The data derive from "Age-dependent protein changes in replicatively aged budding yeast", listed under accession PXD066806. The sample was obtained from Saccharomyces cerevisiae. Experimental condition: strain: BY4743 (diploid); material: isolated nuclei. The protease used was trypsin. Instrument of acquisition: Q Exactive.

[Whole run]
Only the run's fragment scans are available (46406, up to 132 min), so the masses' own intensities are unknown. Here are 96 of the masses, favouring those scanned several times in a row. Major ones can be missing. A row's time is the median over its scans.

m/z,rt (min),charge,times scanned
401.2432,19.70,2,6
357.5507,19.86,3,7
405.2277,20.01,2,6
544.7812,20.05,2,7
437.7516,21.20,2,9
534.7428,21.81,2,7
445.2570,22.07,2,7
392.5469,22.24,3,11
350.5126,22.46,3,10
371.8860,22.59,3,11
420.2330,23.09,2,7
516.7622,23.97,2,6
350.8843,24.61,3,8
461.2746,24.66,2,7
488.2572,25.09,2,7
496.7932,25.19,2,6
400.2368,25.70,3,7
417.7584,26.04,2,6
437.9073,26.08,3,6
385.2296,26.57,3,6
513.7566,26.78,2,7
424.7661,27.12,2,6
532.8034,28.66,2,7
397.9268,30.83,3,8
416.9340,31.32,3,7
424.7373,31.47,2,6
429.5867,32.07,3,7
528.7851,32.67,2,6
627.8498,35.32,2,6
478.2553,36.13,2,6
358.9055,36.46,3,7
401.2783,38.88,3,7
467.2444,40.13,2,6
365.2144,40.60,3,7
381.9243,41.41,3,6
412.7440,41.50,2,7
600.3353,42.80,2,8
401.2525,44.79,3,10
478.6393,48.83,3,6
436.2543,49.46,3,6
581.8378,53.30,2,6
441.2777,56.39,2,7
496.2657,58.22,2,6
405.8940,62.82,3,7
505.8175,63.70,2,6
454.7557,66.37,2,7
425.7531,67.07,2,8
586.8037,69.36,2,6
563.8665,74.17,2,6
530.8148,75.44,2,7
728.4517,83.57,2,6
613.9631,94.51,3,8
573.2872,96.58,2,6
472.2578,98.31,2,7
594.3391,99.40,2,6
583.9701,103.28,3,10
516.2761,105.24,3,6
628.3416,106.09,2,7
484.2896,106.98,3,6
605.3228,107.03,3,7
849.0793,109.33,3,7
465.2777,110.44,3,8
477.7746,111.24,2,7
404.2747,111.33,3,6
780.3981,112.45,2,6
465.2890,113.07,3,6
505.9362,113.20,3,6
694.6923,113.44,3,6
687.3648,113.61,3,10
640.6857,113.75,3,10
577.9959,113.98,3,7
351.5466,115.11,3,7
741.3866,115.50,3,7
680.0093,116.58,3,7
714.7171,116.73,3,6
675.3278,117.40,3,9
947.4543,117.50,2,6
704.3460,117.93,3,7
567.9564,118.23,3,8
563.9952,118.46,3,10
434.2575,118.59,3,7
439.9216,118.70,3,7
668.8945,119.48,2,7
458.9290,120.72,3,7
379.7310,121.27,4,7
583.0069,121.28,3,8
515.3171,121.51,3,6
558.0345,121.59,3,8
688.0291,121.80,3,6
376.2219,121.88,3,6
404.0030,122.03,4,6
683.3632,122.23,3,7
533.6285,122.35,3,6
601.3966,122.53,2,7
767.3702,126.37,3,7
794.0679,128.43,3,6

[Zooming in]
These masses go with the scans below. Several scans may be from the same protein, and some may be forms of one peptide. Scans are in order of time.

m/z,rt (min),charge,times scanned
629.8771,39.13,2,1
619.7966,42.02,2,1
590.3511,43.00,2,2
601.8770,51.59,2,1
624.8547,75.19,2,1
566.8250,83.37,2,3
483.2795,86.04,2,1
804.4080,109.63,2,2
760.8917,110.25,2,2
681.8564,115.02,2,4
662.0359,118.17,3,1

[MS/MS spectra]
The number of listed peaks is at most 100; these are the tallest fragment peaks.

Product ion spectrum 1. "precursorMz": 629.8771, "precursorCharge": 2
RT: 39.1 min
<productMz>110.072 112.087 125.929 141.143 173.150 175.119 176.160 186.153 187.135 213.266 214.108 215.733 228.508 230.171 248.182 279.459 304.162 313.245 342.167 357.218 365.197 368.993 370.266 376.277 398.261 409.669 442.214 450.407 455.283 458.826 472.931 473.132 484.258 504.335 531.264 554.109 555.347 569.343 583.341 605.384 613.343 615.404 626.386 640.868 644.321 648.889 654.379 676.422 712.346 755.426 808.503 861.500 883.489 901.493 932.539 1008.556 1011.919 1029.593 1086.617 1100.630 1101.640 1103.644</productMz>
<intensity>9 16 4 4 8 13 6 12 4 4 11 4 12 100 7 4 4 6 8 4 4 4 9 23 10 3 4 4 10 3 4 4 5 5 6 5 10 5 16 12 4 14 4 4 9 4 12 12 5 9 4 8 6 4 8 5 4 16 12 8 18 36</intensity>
Peak identities:
* 376.277 = y1
* 504.335 = y2
* 605.384 = y3
* 676.422 = y4
* 861.500 = y6
* 932.539 = y7
* 398.261 = b2
* 455.283 = b3
* 583.341 = b4
* 654.379 = b5
* 755.426 = b6
* 883.489 = b7
* 370.266 = a2
* 555.347 = a4
* 626.386 = a5
* 230.171 = whole tag
Proposed peptides:
1) [+229.1629]-PAGQATQK[+229.1629], 0.99
Protein: Large ribosomal subunit protein uL4A (RPL4A, P10664) (or a close relative)

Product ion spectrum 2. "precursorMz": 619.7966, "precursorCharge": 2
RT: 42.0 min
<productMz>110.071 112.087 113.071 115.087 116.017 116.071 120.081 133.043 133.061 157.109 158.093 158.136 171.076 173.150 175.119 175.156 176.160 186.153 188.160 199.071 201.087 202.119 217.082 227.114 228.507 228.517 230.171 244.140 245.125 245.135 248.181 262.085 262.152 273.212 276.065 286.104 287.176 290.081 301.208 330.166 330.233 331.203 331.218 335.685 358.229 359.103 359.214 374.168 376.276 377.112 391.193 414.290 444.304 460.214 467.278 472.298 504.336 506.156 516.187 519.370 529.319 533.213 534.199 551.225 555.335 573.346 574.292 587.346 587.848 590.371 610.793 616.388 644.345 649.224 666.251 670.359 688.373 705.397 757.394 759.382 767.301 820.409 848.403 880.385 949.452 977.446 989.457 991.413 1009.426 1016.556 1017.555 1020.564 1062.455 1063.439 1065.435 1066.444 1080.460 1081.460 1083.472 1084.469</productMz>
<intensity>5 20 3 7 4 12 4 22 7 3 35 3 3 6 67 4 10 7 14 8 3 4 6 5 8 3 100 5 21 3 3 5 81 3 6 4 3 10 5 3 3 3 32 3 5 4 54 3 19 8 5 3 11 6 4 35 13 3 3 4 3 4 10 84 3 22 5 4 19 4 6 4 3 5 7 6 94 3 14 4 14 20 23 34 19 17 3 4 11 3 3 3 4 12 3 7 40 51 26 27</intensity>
Peak identities:
* 175.119 = y1
* 262.152 = y2
* 391.193 = y3
* 551.225 = y4
* 666.251 = y5
* 767.301 = y6
* 880.385 = y7
* 359.214 = b1
* 472.298 = b2
* 573.346 = b3
* 688.373 = b4
* 848.403 = b5
* 977.446 = b6
* 157.109 = y1-18
* 158.093 = y1-17
* 244.140 = y2-18
* 245.125 = y2-17
* 374.168 = y3-17
* 533.213 = y4-18
* 534.199 = y4-17
* 649.224 = y5-17
* 555.335 = b3-18
* 670.359 = b4-18
* 331.218 = a1
* 444.304 = a2
* 820.409 = a5
* 949.452 = a6
* 610.793 = parent-18^2
* 199.071 = int(TD-18)
* 217.082 = int(TD)
* 262.085 = int(C[+57.0215]E-28)
* 276.065 = int(DC[+57.0215])
* 290.081 = int(C[+57.0215]E)
* 330.166 = int(ITD)
* 359.103 = int(TDC[+57.0215]-18)
* 377.112 = int(TDC[+57.0215])
* 506.156 = int(TDC[+57.0215]E)
* 112.087 = imm R-17
* 133.043 = imm C(cam)
* 230.171 = whole tag
Proposed peptides:
1) [+229.1629]-EITDC[+57.0215]ESR, 0.99
Protein: V-type proton ATPase subunit a, Golgi isoform (STV1, P37296)

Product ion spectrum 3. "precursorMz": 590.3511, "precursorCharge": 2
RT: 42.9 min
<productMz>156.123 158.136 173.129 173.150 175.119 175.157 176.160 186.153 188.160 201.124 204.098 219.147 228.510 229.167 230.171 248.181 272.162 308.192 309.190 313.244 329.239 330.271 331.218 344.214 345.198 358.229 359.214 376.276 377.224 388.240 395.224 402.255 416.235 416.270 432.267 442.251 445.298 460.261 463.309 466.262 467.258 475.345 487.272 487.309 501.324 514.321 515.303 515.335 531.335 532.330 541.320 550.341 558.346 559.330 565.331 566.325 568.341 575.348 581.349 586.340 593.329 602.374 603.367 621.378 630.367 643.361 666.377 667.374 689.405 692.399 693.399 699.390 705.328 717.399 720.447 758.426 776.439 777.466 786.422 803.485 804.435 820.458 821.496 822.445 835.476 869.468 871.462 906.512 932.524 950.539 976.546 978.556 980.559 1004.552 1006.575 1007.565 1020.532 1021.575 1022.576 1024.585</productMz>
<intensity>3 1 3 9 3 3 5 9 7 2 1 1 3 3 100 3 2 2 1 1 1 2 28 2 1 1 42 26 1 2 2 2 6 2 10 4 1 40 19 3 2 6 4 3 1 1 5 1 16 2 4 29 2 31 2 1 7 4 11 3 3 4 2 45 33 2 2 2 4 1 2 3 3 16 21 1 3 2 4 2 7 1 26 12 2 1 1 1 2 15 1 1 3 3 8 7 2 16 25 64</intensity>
Peak identities:
* 376.276 = y1
* 463.309 = y2
* 550.341 = y3
* 621.378 = y4
* 720.447 = y5
* 821.496 = y6
* 359.214 = b1
* 460.261 = b2
* 559.330 = b3
* 630.367 = b4
* 717.399 = b5
* 804.435 = b6
* 445.298 = y2-18
* 532.330 = y3-18
* 603.367 = y4-18
* 803.485 = y6-18
* 442.251 = b2-18
* 541.320 = b3-18
* 699.390 = b5-18
* 786.422 = b6-18
* 331.218 = a1
* 432.267 = a2
* 531.335 = a3
* 602.374 = a4
* 689.405 = a5
* 776.439 = a6
* 581.349 = parent-18^2
* 173.129 = int(TV-28)
* 201.124 = int(TV)
* 272.162 = int(TVA)
* 230.171 = whole tag
Proposed peptides:
1) [+229.1629]-ETVASSK[+229.1629], 0.99
Protein: Large ribosomal subunit protein uL4A (RPL4A, P10664) (or a close relative)

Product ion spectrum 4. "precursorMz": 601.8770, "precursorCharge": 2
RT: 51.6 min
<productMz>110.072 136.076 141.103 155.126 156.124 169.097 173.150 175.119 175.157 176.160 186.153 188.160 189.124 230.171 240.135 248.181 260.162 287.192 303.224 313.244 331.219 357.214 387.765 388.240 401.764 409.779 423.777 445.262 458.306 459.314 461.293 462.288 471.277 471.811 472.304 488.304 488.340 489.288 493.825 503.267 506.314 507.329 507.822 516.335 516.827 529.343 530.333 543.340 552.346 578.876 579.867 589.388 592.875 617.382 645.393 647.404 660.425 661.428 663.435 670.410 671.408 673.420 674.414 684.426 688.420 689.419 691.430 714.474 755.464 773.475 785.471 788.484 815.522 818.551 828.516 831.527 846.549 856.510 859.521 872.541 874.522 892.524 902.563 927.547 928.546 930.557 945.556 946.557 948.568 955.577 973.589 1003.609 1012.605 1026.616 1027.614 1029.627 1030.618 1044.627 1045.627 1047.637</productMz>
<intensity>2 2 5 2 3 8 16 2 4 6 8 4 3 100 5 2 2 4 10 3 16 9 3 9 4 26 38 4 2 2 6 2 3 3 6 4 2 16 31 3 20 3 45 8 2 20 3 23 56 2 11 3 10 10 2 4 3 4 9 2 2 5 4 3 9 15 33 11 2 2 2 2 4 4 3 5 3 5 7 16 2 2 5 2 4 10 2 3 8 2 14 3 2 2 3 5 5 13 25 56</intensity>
Peak identities:
* 189.124 = y2
* 260.162 = y3
* 357.214 = y4
* 714.474 = y5
* 815.522 = y6
* 872.541 = y7
* 331.219 = b1
* 388.240 = b2
* 489.288 = b3
* 846.549 = b4
* 423.777 = b4^2
* 472.304 = b5^2
* 507.822 = b6^2
* 543.340 = b7^2
* 471.277 = b3-18
* 303.224 = a1
* 461.293 = a3
* 818.551 = a4
* 592.875 = parent-18^2
* 240.135 = int(PAA)
* 516.335 = int(GTK[+229.1629])
* 230.171 = whole tag
Proposed peptides:
1) [+229.1629]-TGTK[+229.1629]PAAV, 0.99
Protein: Large ribosomal subunit protein uL4A (RPL4A, P10664) (or a close relative)

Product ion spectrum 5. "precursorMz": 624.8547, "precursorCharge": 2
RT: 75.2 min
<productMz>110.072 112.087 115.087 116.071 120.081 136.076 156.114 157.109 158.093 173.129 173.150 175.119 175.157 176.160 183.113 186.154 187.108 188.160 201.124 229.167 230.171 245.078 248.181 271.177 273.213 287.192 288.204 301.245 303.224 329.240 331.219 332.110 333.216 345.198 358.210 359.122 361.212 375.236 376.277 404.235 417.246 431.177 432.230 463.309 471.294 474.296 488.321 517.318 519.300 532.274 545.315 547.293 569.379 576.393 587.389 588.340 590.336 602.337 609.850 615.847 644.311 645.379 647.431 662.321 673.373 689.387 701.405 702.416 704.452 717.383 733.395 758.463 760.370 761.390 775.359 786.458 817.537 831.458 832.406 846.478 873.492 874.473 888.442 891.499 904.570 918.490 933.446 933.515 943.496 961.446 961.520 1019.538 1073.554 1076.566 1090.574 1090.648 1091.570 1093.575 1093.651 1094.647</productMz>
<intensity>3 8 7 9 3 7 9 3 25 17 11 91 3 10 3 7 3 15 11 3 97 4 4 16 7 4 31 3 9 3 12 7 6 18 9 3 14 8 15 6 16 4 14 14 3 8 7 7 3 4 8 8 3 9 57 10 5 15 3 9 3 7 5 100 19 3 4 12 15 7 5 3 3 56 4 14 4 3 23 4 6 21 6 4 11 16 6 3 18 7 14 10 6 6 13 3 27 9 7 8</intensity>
Peak identities:
* 175.119 = y1
* 288.204 = y2
* 375.236 = y3
* 488.321 = y4
* 587.389 = y5
* 702.416 = y6
* 831.458 = y7
* 918.490 = y8
* 331.219 = b1
* 547.293 = b3
* 662.321 = b4
* 761.390 = b5
* 874.473 = b6
* 157.109 = y1-18
* 158.093 = y1-17
* 271.177 = y2-17
* 358.210 = y3-17
* 471.294 = y4-17
* 569.379 = y5-18
* 644.311 = b4-18
* 943.496 = b7-18
* 303.224 = a1
* 519.300 = a3
* 733.395 = a5
* 846.478 = a6
* 615.847 = parent-18^2
* 173.129 = int(LS-28)
* 183.113 = int(LS-18)
* 201.124 = int(LS)
* 245.078 = int(ED)
* 332.110 = int(SED)
* 431.177 = int(SEDV)
* 112.087 = imm R-17
* 230.171 = whole tag
Proposed peptides:
1) [+229.1629]-TSEDVLSIR, 0.99
Protein: Pyruvate kinase 2 (PYK2, P52489)
Probable co-eluting peptide: [+229.1629]-DSLGALSK[+229.1629]/2 at m/z 624.88, with y1 376.277, b2 432.230, y2 463.309, b3 545.315, y3 576.393, b4 602.337, y4 647.431, b5 673.373, y5 704.452, b6 786.458, y6 817.537, b7 873.492, y7 904.570

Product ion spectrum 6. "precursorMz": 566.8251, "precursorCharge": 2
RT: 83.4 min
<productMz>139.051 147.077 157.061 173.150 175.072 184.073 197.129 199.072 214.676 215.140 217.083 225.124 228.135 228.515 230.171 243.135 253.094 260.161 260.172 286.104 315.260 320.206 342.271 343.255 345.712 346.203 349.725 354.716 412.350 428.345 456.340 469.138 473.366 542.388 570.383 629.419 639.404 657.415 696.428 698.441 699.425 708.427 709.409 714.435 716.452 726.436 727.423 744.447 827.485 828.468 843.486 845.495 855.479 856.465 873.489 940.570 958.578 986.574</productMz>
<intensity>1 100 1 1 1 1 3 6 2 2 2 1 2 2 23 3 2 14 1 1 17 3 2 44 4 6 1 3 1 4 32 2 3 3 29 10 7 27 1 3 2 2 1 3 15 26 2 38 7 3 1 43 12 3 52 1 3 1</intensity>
Peak identities:
* 147.077 = y1
* 260.161 = y2
* 343.255 = b1
* 456.340 = b2
* 570.383 = b3
* 657.415 = b4
* 744.447 = b5
* 873.489 = b6
* 986.574 = b7
* 243.135 = y2-17
* 639.404 = b4-18
* 726.436 = b5-18
* 727.423 = b5-17
* 855.479 = b6-18
* 856.465 = b6-17
* 315.260 = a1
* 428.345 = a2
* 542.388 = a3
* 629.419 = a4
* 716.452 = a5
* 845.495 = a6
* 958.578 = a7
* 157.061 = int(SS-18)
* 175.072 = int(SS)
* 199.072 = int(SE-18)
* 217.083 = int(SE)
* 228.135 = int(IN)
* 230.171 = whole tag
Proposed peptides:
1) [+229.1629]-IINSSEIQ, 0.99
Protein: Large ribosomal subunit protein uL4A (RPL4A, P10664) (or a close relative)

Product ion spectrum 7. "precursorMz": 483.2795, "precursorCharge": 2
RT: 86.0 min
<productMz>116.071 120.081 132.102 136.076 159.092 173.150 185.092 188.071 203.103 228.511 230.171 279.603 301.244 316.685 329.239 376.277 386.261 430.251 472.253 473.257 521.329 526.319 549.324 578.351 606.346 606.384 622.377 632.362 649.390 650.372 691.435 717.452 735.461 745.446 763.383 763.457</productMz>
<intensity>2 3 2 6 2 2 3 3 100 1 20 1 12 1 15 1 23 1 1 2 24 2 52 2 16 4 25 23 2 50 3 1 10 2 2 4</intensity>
Peak identities:
* 203.103 = y2
* 329.239 = b1
* 386.261 = b2
* 549.324 = b3
* 650.372 = b4
* 763.457 = b5
* 185.092 = y2-18
* 632.362 = b4-18
* 745.446 = b5-18
* 301.244 = a1
* 521.329 = a3
* 622.377 = a4
* 735.461 = a5
* 136.076 = imm Y
* 230.171 = whole tag
Proposed peptides:
1) [+229.1629]-VGYTLPS, 0.95
Protein: Large ribosomal subunit protein uL4A (RPL4A, P10664) (or a close relative)

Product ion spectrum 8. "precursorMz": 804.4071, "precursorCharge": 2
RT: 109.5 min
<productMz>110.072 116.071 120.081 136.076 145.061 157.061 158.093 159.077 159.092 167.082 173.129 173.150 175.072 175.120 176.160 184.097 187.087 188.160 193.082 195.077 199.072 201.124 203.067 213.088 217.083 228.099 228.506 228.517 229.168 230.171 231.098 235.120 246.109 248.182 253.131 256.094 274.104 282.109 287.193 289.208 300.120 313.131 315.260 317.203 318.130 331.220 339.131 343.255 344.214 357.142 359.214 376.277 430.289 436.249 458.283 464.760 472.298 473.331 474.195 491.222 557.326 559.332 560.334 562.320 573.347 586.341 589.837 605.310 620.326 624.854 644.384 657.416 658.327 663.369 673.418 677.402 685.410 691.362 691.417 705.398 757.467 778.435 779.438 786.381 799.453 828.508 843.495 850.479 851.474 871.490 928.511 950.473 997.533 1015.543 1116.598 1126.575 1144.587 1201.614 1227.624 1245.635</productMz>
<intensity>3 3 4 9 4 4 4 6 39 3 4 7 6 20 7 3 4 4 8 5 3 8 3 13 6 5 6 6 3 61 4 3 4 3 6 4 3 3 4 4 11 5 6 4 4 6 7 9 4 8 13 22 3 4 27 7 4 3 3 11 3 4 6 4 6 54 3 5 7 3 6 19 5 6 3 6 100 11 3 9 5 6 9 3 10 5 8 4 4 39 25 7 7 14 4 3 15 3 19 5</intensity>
Peak identities:
* 193.082 = y2
* 343.255 = b1
* 458.283 = b2
* 586.341 = b3
* 685.410 = b4
* 871.490 = b5
* 928.511 = b6
* 1015.543 = b7
* 1144.587 = b8
* 1245.635 = b9
* 175.072 = y2-18
* 246.109 = y3-18
* 997.533 = b7-18
* 1126.575 = b8-18
* 1227.624 = b9-18
* 315.260 = a1
* 430.289 = a2
* 657.416 = a4
* 843.495 = a5
* 1116.598 = a8
* 145.061 = int(GS)
* 159.077 = int(AS)
* 173.129 = int(TV-28)
* 199.072 = int(SE-18)
* 201.124 = int(TV)
* 213.088 = int(ET-18)
* 217.083 = int(SE)
* 231.098 = int(ET)
* 256.094 = int(GSE-18)
* 274.104 = int(GSE)
* 300.120 = int(SET-18)
* 318.130 = int(SET)
* 159.092 = imm W
* 230.171 = whole tag
Proposed peptides:
1) [+229.1629]-LDQVWGSETVASS, 0.99
Protein: Large ribosomal subunit protein uL4A (RPL4A, P10664) (or a close relative)

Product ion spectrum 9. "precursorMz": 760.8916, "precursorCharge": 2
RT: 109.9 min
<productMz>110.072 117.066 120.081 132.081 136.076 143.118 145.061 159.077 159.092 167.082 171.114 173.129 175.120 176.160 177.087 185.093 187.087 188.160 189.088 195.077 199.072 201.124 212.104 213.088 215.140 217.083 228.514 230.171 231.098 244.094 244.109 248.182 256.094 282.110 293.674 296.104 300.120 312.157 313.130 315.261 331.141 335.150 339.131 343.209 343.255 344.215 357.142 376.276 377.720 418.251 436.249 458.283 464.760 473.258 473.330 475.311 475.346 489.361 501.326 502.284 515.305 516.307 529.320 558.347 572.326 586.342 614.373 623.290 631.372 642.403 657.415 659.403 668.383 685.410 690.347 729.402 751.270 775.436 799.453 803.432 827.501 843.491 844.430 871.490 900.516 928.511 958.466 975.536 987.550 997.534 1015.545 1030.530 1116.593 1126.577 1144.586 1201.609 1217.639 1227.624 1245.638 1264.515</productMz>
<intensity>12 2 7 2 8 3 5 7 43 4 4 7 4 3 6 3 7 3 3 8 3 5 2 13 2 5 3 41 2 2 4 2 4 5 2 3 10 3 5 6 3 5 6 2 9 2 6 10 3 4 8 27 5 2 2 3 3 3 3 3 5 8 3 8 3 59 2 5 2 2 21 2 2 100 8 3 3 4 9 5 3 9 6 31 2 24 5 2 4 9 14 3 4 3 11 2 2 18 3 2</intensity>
Compared with scan 8, this peptide measures about 87.03 Da lighter. The peaks in common include that scan's b2, b3, b4, b5, b6, b7, b8 and b9.
Peak identities:
* 177.087 = y2
* 343.255 = b1
* 458.283 = b2
* 586.342 = b3
* 685.410 = b4
* 871.490 = b5
* 928.511 = b6
* 1015.545 = b7
* 1144.586 = b8
* 1245.638 = b9
* 159.077 = y2-18
* 668.383 = b4-17
* 997.534 = b7-18
* 1126.577 = b8-18
* 1227.624 = b9-18
* 315.261 = a1
* 558.347 = a3
* 657.415 = a4
* 843.491 = a5
* 900.516 = a6
* 987.550 = a7
* 1116.593 = a8
* 1217.639 = a9
* 117.066 = int(GS-28)
* 143.118 = int(VA-28)
* 145.061 = int(GS)
* 171.114 = int(VA)
* 173.129 = int(TV-28)
* 189.088 = int(SE-28)
* 199.072 = int(SE-18)
* 201.124 = int(TV)
* 213.088 = int(ET-18)
* 217.083 = int(SE)
* 231.098 = int(ET)
* 244.094 = int(DQ)
* 244.109 = int(WG)
* 313.130 = int(WGS-18)
* 331.141 = int(WGS)
* 159.092 = imm W
* 230.171 = whole tag
Proposed peptides:
1) [+229.1629]-LDQVWGSETVAS, 0.99
Protein: Large ribosomal subunit protein uL4A (RPL4A, P10664) (or a close relative)

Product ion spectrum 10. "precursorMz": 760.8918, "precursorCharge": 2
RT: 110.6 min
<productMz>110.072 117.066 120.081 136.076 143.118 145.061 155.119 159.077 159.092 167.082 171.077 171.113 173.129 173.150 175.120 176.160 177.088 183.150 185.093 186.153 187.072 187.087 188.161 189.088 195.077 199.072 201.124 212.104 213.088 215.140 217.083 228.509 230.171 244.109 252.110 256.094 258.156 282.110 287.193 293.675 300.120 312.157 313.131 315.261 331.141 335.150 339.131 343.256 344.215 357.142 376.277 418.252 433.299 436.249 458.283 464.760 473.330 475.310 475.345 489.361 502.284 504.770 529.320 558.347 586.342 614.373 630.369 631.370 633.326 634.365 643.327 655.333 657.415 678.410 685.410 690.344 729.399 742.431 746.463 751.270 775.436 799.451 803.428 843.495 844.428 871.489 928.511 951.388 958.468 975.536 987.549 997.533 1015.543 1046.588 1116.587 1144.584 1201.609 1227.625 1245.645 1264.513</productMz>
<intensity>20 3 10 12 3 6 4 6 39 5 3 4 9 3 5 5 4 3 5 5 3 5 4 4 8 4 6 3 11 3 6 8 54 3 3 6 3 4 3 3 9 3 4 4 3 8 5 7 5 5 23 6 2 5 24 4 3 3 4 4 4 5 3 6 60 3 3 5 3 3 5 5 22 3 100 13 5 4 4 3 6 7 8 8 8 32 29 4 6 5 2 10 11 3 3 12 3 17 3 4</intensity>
The same precursor as scan 9. Recurring here: that scan's b3, b4, b5, b6, b7, b8, b9 and y2.
Peak identities:
* 177.088 = y2
* 343.256 = b1
* 458.283 = b2
* 586.342 = b3
* 685.410 = b4
* 871.489 = b5
* 928.511 = b6
* 1015.543 = b7
* 1144.584 = b8
* 1245.645 = b9
* 159.077 = y2-18
* 997.533 = b7-18
* 1227.625 = b9-18
* 315.261 = a1
* 558.347 = a3
* 657.415 = a4
* 843.495 = a5
* 987.549 = a7
* 1116.587 = a8
* 117.066 = int(GS-28)
* 143.118 = int(VA-28)
* 145.061 = int(GS)
* 171.113 = int(VA)
* 173.129 = int(TV-28)
* 189.088 = int(SE-28)
* 199.072 = int(SE-18)
* 201.124 = int(TV)
* 217.083 = int(SE)
* 244.109 = int(WG)
* 313.131 = int(WGS-18)
* 331.141 = int(WGS)
* 159.092 = imm W
* 230.171 = whole tag
Proposed peptides:
1) [+229.1629]-LDQVWGSETVAS, 0.99
Protein: Large ribosomal subunit protein uL4A (RPL4A, P10664) (or a close relative)

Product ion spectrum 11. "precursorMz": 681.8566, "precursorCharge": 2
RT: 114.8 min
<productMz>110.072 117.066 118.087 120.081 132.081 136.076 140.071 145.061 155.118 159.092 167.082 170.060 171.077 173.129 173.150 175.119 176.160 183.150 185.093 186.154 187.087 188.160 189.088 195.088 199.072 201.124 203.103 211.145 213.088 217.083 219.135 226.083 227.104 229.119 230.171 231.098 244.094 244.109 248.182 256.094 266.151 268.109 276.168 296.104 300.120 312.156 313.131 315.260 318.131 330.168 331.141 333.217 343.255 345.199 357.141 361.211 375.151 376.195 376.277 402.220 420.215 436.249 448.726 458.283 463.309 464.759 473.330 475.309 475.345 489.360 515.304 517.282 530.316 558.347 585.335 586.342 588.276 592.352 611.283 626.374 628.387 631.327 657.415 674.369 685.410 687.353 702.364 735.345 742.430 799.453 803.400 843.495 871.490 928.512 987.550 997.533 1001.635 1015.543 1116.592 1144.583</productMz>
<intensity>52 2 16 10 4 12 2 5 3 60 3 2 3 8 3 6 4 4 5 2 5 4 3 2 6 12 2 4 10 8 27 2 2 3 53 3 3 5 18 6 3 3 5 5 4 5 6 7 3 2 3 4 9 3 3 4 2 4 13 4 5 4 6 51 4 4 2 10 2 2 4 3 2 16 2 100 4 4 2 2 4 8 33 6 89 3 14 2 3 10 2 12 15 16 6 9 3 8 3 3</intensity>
Relative to scan 9, this peptide measures about 158.07 Da lighter. Shared peaks include scan 9's b1, b2, b3, b4, b5, b6, b7 and b8.
Peak identities:
* 118.087 = y1
* 219.135 = y2
* 343.255 = b1
* 458.283 = b2
* 586.342 = b3
* 685.410 = b4
* 871.490 = b5
* 928.512 = b6
* 1015.543 = b7
* 1144.583 = b8
* 201.124 = y2-18
* 330.168 = y3-18
* 997.533 = b7-18
* 315.260 = a1
* 558.347 = a3
* 657.415 = a4
* 843.495 = a5
* 987.550 = a7
* 1116.592 = a8
* 117.066 = int(GS-28)
* 145.061 = int(GS)
* 189.088 = int(SE-28)
* 199.072 = int(SE-18)
* 203.103 = int(ET-28)
* 213.088 = int(ET-18)
* 217.083 = int(SE)
* 231.098 = int(ET)
* 244.094 = int(DQ)
* 244.109 = int(WG)
* 300.120 = int(SET-18)
* 313.131 = int(WGS-18)
* 318.131 = int(SET)
* 331.141 = int(WGS)
* 375.151 = int(GSET)
* 159.092 = imm W
* 230.171 = whole tag
Proposed peptides:
1) [+229.1629]-LDQVWGSETV, 0.99
Protein: Large ribosomal subunit protein uL4A (RPL4A, P10664) (or a close relative)

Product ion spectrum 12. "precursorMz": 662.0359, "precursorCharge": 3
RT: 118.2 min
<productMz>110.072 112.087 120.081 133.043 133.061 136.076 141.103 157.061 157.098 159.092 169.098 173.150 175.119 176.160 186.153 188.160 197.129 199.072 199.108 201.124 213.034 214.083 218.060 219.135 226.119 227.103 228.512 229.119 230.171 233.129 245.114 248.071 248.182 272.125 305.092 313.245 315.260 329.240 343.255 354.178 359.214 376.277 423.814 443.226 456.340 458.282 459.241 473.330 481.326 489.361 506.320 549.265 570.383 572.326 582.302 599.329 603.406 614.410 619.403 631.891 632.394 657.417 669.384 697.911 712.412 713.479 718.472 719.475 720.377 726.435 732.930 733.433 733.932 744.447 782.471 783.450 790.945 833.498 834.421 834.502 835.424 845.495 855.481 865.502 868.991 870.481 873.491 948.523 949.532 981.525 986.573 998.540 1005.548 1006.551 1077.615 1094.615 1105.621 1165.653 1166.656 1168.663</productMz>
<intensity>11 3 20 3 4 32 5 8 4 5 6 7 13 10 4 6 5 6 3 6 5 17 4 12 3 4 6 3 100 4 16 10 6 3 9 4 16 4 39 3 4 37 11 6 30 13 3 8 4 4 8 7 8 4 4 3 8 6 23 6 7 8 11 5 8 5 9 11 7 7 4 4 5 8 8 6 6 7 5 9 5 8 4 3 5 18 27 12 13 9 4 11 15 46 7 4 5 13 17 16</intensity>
Compared with scan 6, the neutral mass is about 851.45 Da heavier. The peaks in common include scan 6's b1, b2, b3, b4, b5, b6 and b7. Shifted by that mass: scan 6's y1 to 998.540 (y10 here).
Peak identities:
* 443.226 = y5
* 599.329 = y6
* 712.412 = y7
* 783.450 = y8
* 870.481 = y9
* 998.540 = y10
* 343.255 = b1
* 456.340 = b2
* 570.383 = b3
* 657.417 = b4
* 744.447 = b5
* 873.491 = b6
* 986.573 = b7
* 582.302 = y6-17
* 726.435 = b5-18
* 315.260 = a1
* 845.495 = a6
* 226.119 = int(PAG)
* 354.178 = int(PAGQ)
* 112.087 = imm R-17
* 230.171 = whole tag
Proposed peptides:
1) [+229.1629]-IINSSEIQSAIRPAGQA, 0.99
Protein: Large ribosomal subunit protein uL4A (RPL4A, P10664) (or a close relative)

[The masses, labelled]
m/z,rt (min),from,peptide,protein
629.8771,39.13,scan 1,[+229.1629]-PAGQATQK[+229.1629],RPL4A (or a close relative)
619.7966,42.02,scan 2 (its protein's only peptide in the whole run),[+229.1629]-EITDC[+57.0215]ESR,STV1 (rests on one peptide)
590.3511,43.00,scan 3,[+229.1629]-ETVASSK[+229.1629],RPL4A (or a close relative)
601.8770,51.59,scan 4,[+229.1629]-TGTK[+229.1629]PAAV,RPL4A (or a close relative)
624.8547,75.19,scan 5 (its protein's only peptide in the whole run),[+229.1629]-TSEDVLSIR,PYK2 (rests on one peptide)
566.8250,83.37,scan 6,[+229.1629]-IINSSEIQ,RPL4A (or a close relative)
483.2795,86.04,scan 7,[+229.1629]-VGYTLPS,RPL4A (or a close relative)
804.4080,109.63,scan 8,[+229.1629]-LDQVWGSETVASS,RPL4A (or a close relative)
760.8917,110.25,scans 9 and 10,[+229.1629]-LDQVWGSETVAS,RPL4A (or a close relative)
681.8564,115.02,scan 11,[+229.1629]-LDQVWGSETV,RPL4A (or a close relative)
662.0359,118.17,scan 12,[+229.1629]-IINSSEIQSAIRPAGQA,RPL4A (or a close relative)

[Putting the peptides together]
- Scans 1, 3, 4, 6, 7, 8, 9, 10, 11 and 12: 9 peptides of Large ribosomal subunit protein uL4A (RPL4A, P10664). These scans cover residues 258-278, 289-308 and 347-354 of its 362 residues. Each could also come from a close relative.